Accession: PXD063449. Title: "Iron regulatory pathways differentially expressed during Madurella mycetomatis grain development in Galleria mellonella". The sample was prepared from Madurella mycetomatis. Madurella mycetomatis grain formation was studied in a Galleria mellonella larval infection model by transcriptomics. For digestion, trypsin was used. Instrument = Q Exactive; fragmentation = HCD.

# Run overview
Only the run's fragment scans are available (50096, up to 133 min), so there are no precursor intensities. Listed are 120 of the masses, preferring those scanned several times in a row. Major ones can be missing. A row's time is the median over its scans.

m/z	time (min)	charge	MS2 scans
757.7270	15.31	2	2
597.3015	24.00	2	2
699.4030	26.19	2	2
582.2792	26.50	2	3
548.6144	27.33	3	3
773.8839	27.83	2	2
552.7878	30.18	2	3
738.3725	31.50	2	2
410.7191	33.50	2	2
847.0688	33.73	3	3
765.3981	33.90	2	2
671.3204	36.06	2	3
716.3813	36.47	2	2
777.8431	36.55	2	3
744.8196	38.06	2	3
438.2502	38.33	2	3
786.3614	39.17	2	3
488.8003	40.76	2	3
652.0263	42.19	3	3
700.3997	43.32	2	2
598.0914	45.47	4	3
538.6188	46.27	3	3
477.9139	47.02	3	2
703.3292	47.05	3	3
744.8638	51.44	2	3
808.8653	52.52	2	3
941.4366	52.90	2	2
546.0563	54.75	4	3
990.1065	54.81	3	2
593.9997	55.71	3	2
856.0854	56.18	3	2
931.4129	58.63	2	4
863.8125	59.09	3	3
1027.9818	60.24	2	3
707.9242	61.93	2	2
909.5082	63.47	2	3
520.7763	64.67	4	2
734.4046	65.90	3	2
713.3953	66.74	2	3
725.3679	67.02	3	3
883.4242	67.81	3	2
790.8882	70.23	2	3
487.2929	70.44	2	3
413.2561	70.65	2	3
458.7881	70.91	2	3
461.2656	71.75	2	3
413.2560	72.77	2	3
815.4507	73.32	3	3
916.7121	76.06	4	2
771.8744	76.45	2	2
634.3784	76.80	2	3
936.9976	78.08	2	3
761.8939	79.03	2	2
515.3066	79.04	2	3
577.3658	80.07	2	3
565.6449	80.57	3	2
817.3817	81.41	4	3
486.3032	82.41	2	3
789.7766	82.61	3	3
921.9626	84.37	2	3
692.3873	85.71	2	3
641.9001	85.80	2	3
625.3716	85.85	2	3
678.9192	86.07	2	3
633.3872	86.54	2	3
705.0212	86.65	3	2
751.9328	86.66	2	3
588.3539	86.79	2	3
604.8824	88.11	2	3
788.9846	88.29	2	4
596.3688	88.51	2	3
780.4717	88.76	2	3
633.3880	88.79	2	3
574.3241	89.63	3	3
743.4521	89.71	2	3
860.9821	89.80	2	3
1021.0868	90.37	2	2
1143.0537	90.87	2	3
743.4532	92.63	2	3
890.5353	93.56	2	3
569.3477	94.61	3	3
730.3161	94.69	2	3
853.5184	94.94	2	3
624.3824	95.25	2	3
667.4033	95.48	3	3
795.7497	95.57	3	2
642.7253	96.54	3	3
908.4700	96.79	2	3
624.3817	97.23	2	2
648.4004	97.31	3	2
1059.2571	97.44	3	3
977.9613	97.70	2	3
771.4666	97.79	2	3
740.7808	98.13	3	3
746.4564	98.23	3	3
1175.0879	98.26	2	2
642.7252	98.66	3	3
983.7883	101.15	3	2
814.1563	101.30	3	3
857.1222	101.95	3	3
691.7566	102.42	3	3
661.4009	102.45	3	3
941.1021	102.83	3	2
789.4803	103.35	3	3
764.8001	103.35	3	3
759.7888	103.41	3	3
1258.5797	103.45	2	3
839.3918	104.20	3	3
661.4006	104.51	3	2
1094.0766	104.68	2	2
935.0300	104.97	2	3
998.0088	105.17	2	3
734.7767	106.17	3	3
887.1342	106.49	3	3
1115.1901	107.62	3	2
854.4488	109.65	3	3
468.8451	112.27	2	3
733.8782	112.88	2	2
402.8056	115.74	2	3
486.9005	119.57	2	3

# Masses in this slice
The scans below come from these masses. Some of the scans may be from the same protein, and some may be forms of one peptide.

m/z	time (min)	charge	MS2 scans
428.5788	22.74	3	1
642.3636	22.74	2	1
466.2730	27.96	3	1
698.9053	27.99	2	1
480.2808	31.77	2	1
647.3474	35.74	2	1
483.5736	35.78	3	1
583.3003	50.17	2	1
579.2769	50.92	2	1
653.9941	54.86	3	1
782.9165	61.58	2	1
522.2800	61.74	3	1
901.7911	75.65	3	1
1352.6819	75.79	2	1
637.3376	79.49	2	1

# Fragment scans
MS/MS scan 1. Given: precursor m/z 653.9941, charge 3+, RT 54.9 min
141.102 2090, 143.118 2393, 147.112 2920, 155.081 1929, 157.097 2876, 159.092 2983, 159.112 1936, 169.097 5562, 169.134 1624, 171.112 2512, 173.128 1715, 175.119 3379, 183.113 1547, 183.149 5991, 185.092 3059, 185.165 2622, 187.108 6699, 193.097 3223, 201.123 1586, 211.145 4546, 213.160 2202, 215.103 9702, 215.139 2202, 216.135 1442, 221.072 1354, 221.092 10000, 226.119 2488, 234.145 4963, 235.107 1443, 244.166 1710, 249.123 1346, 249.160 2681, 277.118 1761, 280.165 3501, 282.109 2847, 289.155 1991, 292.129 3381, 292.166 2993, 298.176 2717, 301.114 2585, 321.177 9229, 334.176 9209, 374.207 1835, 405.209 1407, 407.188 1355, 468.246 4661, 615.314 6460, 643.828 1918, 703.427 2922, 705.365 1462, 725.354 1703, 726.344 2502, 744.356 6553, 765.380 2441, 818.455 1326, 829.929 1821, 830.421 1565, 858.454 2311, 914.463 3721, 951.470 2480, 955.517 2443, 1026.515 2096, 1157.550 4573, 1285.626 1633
Fragment annotation:
| m/z | ion |
|---|---|
| 147.112 | y1 |
| 187.108 | a2 |
| 215.103 | b2 |
| 216.135 | y2-H2O |
| 234.145 | y2 |
| 280.165 | internal SPL-H2O |
| 298.176 | internal SPL |
| 301.114 | internal DQG |
| 321.177 | y3 |
| 374.207 | internal PLY |
| 468.246 | y4 |
| 615.314 | y5 |
| 726.344 | y6-H2O |
| 744.356 | y6 |
| 829.929 | y14++ |
| 914.463 | y8 |
| 1157.550 | y10 |
Best hit: VDSPLYKDQGIEFFSSK
Confidence: secure
From: Malate dehydrogenase (MMYC01_200579, A0A175WGL9)

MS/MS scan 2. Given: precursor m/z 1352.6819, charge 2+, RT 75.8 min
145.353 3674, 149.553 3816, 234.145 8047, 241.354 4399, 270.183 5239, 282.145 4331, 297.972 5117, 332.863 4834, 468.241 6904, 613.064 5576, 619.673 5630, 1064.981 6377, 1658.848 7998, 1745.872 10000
Fragment annotation:
| m/z | ion |
|---|---|
| 234.145 | y2 |
| 270.183 | b3 |
| 468.241 | y4 |
| 1658.848 | y14 |
| 1745.872 | y15 |
Best hit: GVIEPTFVDSPLYKDQGIEFFSSK picked at isotope +1
Confidence: uncertain
From: Malate dehydrogenase (MMYC01_200579, A0A175WGL9), if the peptide is right

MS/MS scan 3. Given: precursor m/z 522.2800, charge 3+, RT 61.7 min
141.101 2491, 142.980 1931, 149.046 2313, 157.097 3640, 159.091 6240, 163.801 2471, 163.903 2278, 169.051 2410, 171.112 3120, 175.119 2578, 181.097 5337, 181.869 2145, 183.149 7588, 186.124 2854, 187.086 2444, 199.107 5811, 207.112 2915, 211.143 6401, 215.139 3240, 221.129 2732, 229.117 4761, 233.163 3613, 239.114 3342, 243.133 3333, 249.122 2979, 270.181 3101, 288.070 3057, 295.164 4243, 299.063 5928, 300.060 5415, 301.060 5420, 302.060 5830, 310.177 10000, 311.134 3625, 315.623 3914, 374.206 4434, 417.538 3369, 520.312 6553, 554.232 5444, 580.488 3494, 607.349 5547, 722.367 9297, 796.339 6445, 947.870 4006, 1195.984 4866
Fragment annotation:
| m/z | ion |
|---|---|
| 157.097 | b2 |
| 270.181 | b3 |
| 310.177 | y2 |
| 520.312 | y4 |
| 607.349 | y5 |
| 722.367 | y6 |
Best hit: GVIEPTFVDSPLYK
Confidence: probable
From: Malate dehydrogenase (MMYC01_200579, A0A175WGL9)

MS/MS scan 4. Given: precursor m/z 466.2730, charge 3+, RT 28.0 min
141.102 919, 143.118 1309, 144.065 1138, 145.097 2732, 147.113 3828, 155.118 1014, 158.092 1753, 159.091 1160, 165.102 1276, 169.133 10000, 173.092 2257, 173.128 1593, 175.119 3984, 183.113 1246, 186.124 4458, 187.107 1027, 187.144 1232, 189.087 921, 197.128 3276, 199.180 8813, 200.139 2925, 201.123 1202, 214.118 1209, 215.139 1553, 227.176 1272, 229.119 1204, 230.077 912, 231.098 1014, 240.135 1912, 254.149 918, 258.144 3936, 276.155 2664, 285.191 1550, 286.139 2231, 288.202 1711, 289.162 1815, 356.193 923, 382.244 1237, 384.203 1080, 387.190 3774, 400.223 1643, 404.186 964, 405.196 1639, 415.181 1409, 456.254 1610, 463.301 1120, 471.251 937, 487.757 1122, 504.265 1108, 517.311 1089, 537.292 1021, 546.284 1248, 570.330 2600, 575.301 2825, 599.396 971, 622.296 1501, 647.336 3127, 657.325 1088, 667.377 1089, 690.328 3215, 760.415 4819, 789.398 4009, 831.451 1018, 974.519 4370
Fragment annotation:
| m/z | ion |
|---|---|
| 147.113 | y1 |
| 199.180 | a2 |
| 227.176 | b2 |
| 254.149 | internal PVG |
| 258.144 | y2-H2O |
| 276.155 | y2 |
| 285.191 | internal VGK |
| 286.139 | internal VDA |
| 382.244 | internal PVGK |
| 387.190 | y3-H2O |
| 405.196 | y3 |
| 415.181 | internal DAVE |
| 487.757 | y9++ |
| 504.265 | y4 |
| 537.292 | y10++ |
| 575.301 | y5 |
| 690.328 | y6 |
| 789.398 | y7 |
| 974.519 | y9 |
Best hit: ILPVGKVDAVEEK
Confidence: secure
From: Malate dehydrogenase (MMYC01_200579, A0A175WGL9)

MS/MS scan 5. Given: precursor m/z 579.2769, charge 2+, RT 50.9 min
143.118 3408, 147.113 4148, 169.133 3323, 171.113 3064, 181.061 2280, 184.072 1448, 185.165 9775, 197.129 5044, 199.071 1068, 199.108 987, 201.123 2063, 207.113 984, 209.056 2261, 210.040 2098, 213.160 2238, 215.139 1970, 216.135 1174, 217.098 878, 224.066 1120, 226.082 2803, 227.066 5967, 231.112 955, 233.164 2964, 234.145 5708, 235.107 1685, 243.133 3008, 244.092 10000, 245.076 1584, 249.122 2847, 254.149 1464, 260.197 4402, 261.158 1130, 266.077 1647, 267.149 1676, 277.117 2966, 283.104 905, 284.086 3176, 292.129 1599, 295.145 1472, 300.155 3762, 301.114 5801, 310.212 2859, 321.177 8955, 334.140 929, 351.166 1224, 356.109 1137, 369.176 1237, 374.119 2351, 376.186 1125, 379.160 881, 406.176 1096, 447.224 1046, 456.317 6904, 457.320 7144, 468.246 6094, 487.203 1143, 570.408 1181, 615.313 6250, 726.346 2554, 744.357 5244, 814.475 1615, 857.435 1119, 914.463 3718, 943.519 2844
Against scan 1, the neutral mass is about 802.42 Da lighter. Shared peaks include scan 1's y1, y2, y3, y4, y5, y6 and y8.
Fragment annotation:
| m/z | ion |
|---|---|
| 147.113 | y1 |
| 216.135 | y2-H2O |
| 226.082 | b2-H2O |
| 227.066 | b2-NH3 |
| 234.145 | y2 |
| 244.092 | b2 |
| 283.104 | b3-H2O |
| 284.086 | b3-NH3 |
| 300.155 | internal GIE |
| 301.114 | b3 |
| 321.177 | y3 |
| 447.224 | internal GIEF |
| 468.246 | y4 |
| 615.313 | y5 |
| 726.346 | y6-H2O |
| 744.357 | y6 |
| 857.435 | y7 |
| 914.463 | y8 |
Best hit: DQGIEFFSSK
Confidence: secure
From: Malate dehydrogenase (MMYC01_200579, A0A175WGL9)

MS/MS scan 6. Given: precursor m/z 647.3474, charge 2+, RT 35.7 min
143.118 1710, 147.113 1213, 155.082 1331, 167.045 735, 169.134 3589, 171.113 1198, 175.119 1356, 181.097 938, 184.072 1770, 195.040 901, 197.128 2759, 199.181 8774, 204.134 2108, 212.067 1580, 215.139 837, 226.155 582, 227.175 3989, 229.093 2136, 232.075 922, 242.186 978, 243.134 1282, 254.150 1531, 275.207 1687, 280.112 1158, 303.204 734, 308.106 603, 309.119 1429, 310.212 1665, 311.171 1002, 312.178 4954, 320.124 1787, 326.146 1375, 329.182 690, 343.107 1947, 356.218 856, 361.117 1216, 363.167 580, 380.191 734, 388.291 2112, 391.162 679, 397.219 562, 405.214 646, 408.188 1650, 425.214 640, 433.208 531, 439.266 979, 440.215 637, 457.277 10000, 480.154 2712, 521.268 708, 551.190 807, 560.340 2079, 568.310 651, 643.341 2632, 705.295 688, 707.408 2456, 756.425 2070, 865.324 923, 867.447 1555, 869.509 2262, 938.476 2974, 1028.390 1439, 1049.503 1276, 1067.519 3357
Fragment annotation:
| m/z | ion |
|---|---|
| 147.113 | y1 |
| 199.181 | a2 |
| 227.175 | b2 |
| 275.207 | y2 |
| 320.124 | internal FGD |
| 343.107 | internal EAC(cam)-H2O |
| 356.218 | b3 |
| 361.117 | internal EAC(cam) |
| 388.291 | y3 |
| 425.214 | y7-H2O++ |
| 433.208 | internal FGDL |
| 480.154 | internal C(cam)FGD |
| 560.340 | y5 |
| 707.408 | y6 |
| 867.447 | y7 |
| 938.476 | y8 |
| 1049.503 | y9-H2O |
| 1067.519 | y9 |
Best hit: LLEAC(cam)FGDLKK
Confidence: secure
From: Malate dehydrogenase (MMYC01_200579, A0A175WGL9)

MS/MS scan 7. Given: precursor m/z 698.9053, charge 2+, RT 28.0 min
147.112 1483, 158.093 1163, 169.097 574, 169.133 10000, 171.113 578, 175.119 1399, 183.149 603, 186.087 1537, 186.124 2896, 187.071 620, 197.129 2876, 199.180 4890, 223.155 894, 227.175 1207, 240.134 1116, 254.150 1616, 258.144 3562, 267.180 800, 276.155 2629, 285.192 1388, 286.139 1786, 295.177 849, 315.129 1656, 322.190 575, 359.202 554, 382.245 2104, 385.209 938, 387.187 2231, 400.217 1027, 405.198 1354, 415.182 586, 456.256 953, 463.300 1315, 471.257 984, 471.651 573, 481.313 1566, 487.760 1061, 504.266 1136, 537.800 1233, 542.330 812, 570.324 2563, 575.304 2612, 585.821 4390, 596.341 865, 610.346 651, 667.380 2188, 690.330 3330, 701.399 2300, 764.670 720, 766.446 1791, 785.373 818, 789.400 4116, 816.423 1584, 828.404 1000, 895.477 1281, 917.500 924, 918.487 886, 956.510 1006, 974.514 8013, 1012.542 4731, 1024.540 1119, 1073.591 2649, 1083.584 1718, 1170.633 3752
The same neutral mass as scan 4, at another charge and at about the same time. The peaks in common include scan 4's y2, y3, y4, y5, y6, y7, y9 and y9++.
Fragment annotation:
| m/z | ion |
|---|---|
| 147.112 | y1 |
| 169.133 | internal PV-CO |
| 171.113 | internal AV |
| 186.124 | internal GK |
| 187.071 | internal DA |
| 197.129 | internal PV |
| 199.180 | a2 |
| 227.175 | b2 |
| 254.150 | internal PVG |
| 258.144 | y2-H2O |
| 276.155 | y2 |
| 285.192 | internal VGK |
| 286.139 | internal VDA |
| 382.245 | internal PVGK |
| 385.209 | internal VDAV |
| 387.187 | y3-H2O |
| 400.217 | internal GKVD |
| 405.198 | y3 |
| 415.182 | internal DAVE |
| 481.313 | internal PVGKV |
| 487.760 | y9++ |
| 504.266 | y4 |
| 575.304 | y5 |
| 585.821 | y11++ |
| 596.341 | internal PVGKVD |
| 690.330 | y6 |
| 789.400 | y7 |
| 917.500 | y8 |
| 956.510 | y9-H2O |
| 974.514 | y9 |
| 1073.591 | y10 |
| 1170.633 | y11 |
Best hit: ILPVGKVDAVEEK
Confidence: secure
From: Malate dehydrogenase (MMYC01_200579, A0A175WGL9)

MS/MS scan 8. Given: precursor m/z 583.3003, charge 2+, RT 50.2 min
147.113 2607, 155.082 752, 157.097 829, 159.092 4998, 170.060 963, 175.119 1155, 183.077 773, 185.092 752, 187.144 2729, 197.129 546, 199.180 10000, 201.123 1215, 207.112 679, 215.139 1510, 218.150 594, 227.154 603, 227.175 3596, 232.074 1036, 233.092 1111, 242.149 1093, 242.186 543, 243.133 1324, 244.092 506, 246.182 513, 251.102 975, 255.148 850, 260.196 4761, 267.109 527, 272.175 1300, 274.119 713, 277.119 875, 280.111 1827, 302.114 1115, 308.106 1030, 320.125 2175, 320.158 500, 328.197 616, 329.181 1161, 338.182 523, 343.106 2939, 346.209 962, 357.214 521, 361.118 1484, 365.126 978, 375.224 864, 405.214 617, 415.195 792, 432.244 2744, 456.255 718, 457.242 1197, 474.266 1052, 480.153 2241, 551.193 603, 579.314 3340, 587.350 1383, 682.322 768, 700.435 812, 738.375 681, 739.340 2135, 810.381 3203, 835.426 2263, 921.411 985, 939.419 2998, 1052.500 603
Against scan 6, this peptide measures about 128.09 Da lighter. The peaks in common include that scan's b2 and y1. Shifted by that mass: scan 6's y3 to 260.196 (y2 here), y5 to 432.244 (y4 here), y6 to 579.314 (y5 here), y7 to 739.340 (y6 here), y8 to 810.381 (y7 here).
Fragment annotation:
| m/z | ion |
|---|---|
| 147.113 | y1 |
| 199.180 | a2 |
| 227.175 | b2 |
| 242.186 | y2-H2O |
| 260.196 | y2 |
| 320.125 | internal FGD |
| 343.106 | internal EAC(cam)-H2O |
| 357.214 | y3-H2O |
| 361.118 | internal EAC(cam) |
| 365.126 | internal C(cam)FG |
| 375.224 | y3 |
| 432.244 | y4 |
| 480.153 | internal C(cam)FGD |
| 579.314 | y5 |
| 739.340 | y6 |
| 810.381 | y7 |
| 921.411 | y8-H2O |
| 939.419 | y8 |
| 1052.500 | y9 |
Best hit: LLEAC(cam)FGDLK
Confidence: secure
From: Malate dehydrogenase (MMYC01_200579, A0A175WGL9)

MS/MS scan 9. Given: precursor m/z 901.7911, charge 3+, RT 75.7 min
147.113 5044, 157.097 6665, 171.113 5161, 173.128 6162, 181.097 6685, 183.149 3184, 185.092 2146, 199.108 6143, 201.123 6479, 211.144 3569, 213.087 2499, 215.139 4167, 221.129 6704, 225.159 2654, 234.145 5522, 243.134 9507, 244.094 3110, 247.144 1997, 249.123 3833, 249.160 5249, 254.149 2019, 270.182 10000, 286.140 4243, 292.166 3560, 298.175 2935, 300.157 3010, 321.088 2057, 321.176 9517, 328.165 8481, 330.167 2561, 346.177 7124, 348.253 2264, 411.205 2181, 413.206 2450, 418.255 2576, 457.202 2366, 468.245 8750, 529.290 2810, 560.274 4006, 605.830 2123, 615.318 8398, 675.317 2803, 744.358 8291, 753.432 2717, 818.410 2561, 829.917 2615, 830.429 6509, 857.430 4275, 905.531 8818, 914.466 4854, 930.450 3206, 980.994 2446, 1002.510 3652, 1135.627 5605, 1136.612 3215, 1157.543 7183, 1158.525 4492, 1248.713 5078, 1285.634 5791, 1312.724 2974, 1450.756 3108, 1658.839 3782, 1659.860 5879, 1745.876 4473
Compared with scan 1, the neutral mass is about 743.39 Da heavier. Shared peaks include that scan's y2, y3, y4, y5, y6, y8, y10 and y14++.
Fragment annotation:
| m/z | ion |
|---|---|
| 147.113 | y1 |
| 157.097 | b2 |
| 234.145 | y2 |
| 270.182 | b3 |
| 298.175 | internal SPL |
| 300.157 | internal GIE |
| 321.176 | y3 |
| 328.165 | internal PTF-H2O |
| 346.177 | internal PTF |
| 468.245 | y4 |
| 560.274 | internal PTFVD |
| 615.318 | y5 |
| 744.358 | y6 |
| 829.917 | y14++ |
| 857.430 | y7 |
| 914.466 | y8 |
| 1157.543 | y10 |
| 1285.634 | y11 |
| 1658.839 | y14 |
| 1745.876 | y15 |
Best hit: GVIEPTFVDSPLYKDQGIEFFSSK
Confidence: secure
From: Malate dehydrogenase (MMYC01_200579, A0A175WGL9)

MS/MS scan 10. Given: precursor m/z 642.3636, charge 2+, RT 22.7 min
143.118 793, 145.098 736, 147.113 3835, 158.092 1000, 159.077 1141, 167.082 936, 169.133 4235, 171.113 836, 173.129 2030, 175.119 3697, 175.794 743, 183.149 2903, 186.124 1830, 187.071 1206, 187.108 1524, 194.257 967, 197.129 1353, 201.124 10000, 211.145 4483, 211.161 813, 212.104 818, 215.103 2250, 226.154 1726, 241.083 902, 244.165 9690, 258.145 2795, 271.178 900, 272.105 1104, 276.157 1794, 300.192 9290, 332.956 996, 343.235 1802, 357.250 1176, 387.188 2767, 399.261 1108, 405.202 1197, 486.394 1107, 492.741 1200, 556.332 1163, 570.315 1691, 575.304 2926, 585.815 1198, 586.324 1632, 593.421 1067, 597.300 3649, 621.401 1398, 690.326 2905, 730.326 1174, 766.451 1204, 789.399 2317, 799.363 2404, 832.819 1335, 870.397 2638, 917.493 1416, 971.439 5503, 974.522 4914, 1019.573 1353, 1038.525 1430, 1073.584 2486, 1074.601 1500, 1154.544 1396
Against scan 7, this peptide measures about 113.08 Da lighter. Recurring here: scan 7's y3, y5, y6, y7, y8, y9, y10 and y11++.
Fragment annotation:
| m/z | ion |
|---|---|
| 147.113 | y1 |
| 183.149 | a2 |
| 211.145 | b2 |
| 258.145 | y2-H2O |
| 276.157 | y2 |
| 387.188 | y3-H2O |
| 405.202 | y3 |
| 575.304 | y5 |
| 585.815 | y11++ |
| 690.326 | y6 |
| 789.399 | y7 |
| 917.493 | y8 |
| 974.522 | y9 |
| 1073.584 | y10 |
Best hit: LPVGKVDAVEEK
Confidence: secure
From: Malate dehydrogenase (MMYC01_200579, A0A175WGL9)

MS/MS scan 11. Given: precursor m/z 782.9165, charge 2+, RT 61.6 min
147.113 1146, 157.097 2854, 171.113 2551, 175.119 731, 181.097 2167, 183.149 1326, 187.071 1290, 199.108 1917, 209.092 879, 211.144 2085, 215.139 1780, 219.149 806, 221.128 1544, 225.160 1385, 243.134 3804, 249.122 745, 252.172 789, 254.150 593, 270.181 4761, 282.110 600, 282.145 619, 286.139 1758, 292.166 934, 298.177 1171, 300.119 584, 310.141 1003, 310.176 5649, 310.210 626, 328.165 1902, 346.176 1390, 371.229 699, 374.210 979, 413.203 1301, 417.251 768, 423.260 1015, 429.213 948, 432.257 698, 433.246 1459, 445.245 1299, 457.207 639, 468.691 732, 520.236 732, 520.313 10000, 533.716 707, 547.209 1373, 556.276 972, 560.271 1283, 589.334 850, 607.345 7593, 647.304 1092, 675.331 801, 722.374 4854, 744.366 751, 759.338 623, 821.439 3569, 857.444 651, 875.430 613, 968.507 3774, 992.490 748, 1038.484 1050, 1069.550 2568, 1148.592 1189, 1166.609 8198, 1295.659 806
The same neutral mass as scan 3, at another charge and at about the same time. Recurring here: scan 3's b2, b3, y2, y4, y5 and y6.
Fragment annotation:
| m/z | ion |
|---|---|
| 147.113 | y1 |
| 157.097 | b2 |
| 171.113 | internal PT-CO |
| 181.097 | internal PT-H2O |
| 183.149 | internal PL-CO |
| 199.108 | internal PT |
| 211.144 | internal PL |
| 215.139 | internal IE-CO |
| 221.128 | internal TF-CO |
| 243.134 | internal IE |
| 249.122 | internal TF |
| 252.172 | b3-H2O |
| 270.181 | b3 |
| 282.110 | internal DSP-H2O |
| 292.166 | y2-H2O |
| 298.177 | internal SPL |
| 300.119 | internal DSP |
| 310.176 | y2 |
| 328.165 | internal PTF-H2O |
| 346.176 | internal PTF |
| 374.210 | internal PLY |
| 413.203 | internal DSPL |
| 423.260 | y3 |
| 445.245 | internal PTFV |
| 520.313 | y4 |
| 560.271 | internal PTFVD |
| 589.334 | y5-H2O |
| 607.345 | y5 |
| 647.304 | internal PTFVDS |
| 722.374 | y6 |
| 821.439 | y7 |
| 968.507 | y8 |
| 1069.550 | y9 |
| 1148.592 | y10-H2O |
| 1166.609 | y10 |
| 1295.659 | y11 |
Best hit: GVIEPTFVDSPLYK
Confidence: secure
From: Malate dehydrogenase (MMYC01_200579, A0A175WGL9)

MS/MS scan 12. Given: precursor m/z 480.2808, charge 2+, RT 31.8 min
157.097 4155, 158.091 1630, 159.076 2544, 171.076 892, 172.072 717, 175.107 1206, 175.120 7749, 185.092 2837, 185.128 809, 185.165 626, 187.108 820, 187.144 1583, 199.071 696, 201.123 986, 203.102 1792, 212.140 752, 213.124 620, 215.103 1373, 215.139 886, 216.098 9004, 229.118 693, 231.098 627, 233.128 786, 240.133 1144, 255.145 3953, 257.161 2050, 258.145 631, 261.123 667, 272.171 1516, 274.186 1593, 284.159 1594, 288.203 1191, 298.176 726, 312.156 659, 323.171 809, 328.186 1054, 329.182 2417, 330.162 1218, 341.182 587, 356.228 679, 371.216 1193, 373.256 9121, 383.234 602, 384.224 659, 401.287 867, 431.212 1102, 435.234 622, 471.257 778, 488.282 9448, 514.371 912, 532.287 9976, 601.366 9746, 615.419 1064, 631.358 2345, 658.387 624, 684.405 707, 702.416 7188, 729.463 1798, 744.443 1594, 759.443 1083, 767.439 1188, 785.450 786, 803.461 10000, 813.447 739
Fragment annotation:
| m/z | ion |
|---|---|
| 157.097 | b2 |
| 158.091 | y1-NH3 |
| 175.107 | internal TT-CO |
| 175.120 | y1 |
| 185.092 | internal TT-H2O |
| 187.108 | internal DV-CO |
| 187.144 | internal TL-CO |
| 201.123 | internal VT |
| 203.102 | internal TT |
| 215.103 | internal DV |
| 215.139 | internal TL |
| 229.118 | internal LD |
| 240.133 | b3-H2O |
| 257.161 | y2-NH3 |
| 258.145 | b3 |
| 274.186 | y2 |
| 328.186 | internal LDV |
| 341.182 | b4-H2O |
| 356.228 | y3-NH3 |
| 373.256 | y3 |
| 431.212 | internal TTLD |
| 471.257 | y4-NH3 |
| 488.282 | y4 |
| 601.366 | y5 |
| 684.405 | y6-H2O |
| 702.416 | y6 |
| 803.461 | y7 |
Best hit: GVTTLDVVR
Confidence: secure
From: Malate dehydrogenase (MMYC01_200579, A0A175WGL9)

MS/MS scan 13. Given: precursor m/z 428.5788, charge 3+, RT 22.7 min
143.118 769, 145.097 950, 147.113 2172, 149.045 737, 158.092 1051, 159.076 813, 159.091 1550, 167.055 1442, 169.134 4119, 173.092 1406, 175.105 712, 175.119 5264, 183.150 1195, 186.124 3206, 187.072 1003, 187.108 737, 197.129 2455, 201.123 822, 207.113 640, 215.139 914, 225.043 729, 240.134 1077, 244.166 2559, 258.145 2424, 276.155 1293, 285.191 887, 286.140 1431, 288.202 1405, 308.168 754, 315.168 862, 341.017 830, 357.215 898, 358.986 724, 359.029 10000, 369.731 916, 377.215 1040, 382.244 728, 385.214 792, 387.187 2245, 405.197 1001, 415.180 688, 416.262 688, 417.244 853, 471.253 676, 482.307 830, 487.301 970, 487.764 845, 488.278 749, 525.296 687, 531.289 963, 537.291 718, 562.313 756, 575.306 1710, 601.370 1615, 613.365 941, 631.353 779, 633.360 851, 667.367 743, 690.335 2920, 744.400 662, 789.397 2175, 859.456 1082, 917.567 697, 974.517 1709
Same neutral mass as scan 10, at another charge and at about the same time. The peaks in common include that scan's y1, y2, y3, y5, y6, y7 and y9.
Fragment annotation:
| m/z | ion |
|---|---|
| 147.113 | y1 |
| 183.150 | a2 |
| 258.145 | y2-H2O |
| 276.155 | y2 |
| 285.191 | internal VGK |
| 286.140 | internal VDA |
| 382.244 | internal PVGK |
| 387.187 | y3-H2O |
| 405.197 | y3 |
| 415.180 | internal DAVE |
| 487.764 | y9++ |
| 537.291 | y10++ |
| 575.306 | y5 |
| 690.335 | y6 |
| 789.397 | y7 |
| 974.517 | y9 |
Best hit: LPVGKVDAVEEK
Confidence: secure
From: Malate dehydrogenase (MMYC01_200579, A0A175WGL9)

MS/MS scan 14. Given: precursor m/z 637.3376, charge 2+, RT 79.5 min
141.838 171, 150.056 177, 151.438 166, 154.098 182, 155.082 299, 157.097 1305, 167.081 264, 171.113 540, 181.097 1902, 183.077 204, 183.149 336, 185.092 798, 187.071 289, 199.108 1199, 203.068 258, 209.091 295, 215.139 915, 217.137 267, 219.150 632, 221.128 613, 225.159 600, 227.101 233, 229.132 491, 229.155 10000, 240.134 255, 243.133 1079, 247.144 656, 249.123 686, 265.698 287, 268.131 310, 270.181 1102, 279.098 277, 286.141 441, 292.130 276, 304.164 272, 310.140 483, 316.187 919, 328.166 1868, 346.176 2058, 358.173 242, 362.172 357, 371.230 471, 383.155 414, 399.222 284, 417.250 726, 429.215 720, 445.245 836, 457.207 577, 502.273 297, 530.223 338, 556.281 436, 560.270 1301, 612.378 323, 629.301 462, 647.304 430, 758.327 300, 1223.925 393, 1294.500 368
Relative to scan 3, the neutral mass is about 291.16 Da lighter. Shared peaks include that scan's b2 and b3. Moved by the same mass: that scan's y4 to 229.155 (y2 here), y5 to 316.187 (y3 here).
Fragment annotation:
| m/z | ion |
|---|---|
| 157.097 | b2 |
| 229.155 | y2 |
| 270.181 | b3 |
| 316.187 | y3 |
| 328.166 | internal PTF-H2O |
| 346.176 | internal PTF |
| 362.172 | internal FVD |
| 371.230 | a4 |
| 399.222 | b4 |
| 445.245 | internal PTFV |
| 560.270 | internal PTFVD |
| 647.304 | internal PTFVDS |
Best hit: GVIEPTFVDSPL
Confidence: favoured
From: Malate dehydrogenase (MMYC01_200579, A0A175WGL9), if the peptide is right

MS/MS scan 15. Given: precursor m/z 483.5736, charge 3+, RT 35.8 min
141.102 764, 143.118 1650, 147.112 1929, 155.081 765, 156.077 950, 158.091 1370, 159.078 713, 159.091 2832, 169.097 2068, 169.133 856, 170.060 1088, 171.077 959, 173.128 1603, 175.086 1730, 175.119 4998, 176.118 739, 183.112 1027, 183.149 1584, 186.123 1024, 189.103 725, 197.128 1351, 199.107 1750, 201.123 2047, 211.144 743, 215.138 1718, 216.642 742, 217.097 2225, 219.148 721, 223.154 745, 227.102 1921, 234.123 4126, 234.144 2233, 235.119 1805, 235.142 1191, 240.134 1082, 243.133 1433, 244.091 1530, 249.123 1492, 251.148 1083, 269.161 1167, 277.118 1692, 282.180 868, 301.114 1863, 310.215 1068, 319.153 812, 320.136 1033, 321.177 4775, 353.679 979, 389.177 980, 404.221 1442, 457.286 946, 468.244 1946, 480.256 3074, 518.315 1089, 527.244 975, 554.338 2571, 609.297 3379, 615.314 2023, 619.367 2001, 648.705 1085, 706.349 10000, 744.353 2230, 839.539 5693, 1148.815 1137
Compared with scan 5, the neutral mass is about 291.16 Da heavier. Recurring here: that scan's y1, y2, y3, y4, y5 and y6.
Fragment annotation:
| m/z | ion |
|---|---|
| 147.112 | y1 |
| 234.144 | y2 |
| 321.177 | y3 |
| 389.177 | b3-H2O |
| 468.244 | y4 |
| 615.314 | y5 |
| 744.353 | y6 |
Best hit: YKDQGIEFFSSK
Confidence: probable
From: Malate dehydrogenase (MMYC01_200579, A0A175WGL9)

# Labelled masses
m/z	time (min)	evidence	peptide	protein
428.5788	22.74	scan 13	LPVGKVDAVEEK	Malate dehydrogenase (A0A175WGL9)
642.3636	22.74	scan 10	LPVGKVDAVEEK	Malate dehydrogenase (A0A175WGL9)
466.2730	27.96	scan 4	ILPVGKVDAVEEK	Malate dehydrogenase (A0A175WGL9)
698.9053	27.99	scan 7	ILPVGKVDAVEEK	Malate dehydrogenase (A0A175WGL9)
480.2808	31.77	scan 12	GVTTLDVVR	Malate dehydrogenase (A0A175WGL9)
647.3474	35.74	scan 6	LLEAC(cam)FGDLKK	Malate dehydrogenase (A0A175WGL9)
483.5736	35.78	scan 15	YKDQGIEFFSSK	Malate dehydrogenase (A0A175WGL9)
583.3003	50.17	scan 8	LLEAC(cam)FGDLK	Malate dehydrogenase (A0A175WGL9)
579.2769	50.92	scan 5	DQGIEFFSSK	Malate dehydrogenase (A0A175WGL9)
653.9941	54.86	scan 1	VDSPLYKDQGIEFFSSK	Malate dehydrogenase (A0A175WGL9)
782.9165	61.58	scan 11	GVIEPTFVDSPLYK	Malate dehydrogenase (A0A175WGL9)
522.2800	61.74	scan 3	GVIEPTFVDSPLYK	Malate dehydrogenase (A0A175WGL9)
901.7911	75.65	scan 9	GVIEPTFVDSPLYKDQGIEFFSSK	Malate dehydrogenase (A0A175WGL9)
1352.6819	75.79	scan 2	GVIEPTFVDSPLYKDQGIEFFSSK picked at isotope +1 (uncertain)	Malate dehydrogenase (A0A175WGL9), if the peptide is right
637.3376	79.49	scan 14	GVIEPTFVDSPL (uncertain)	Malate dehydrogenase (A0A175WGL9), if the peptide is right

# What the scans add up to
- Scans 1, 3, 4, 5, 6, 7, 8, 9, 10, 11, 12, 13 and 15: 10 peptides of Malate dehydrogenase (MMYC01_200579, A0A175WGL9). These scans cover residues 164-172, 264-287 and 298-321 of its 336 residues. Scans 2 and 14 may belong here too.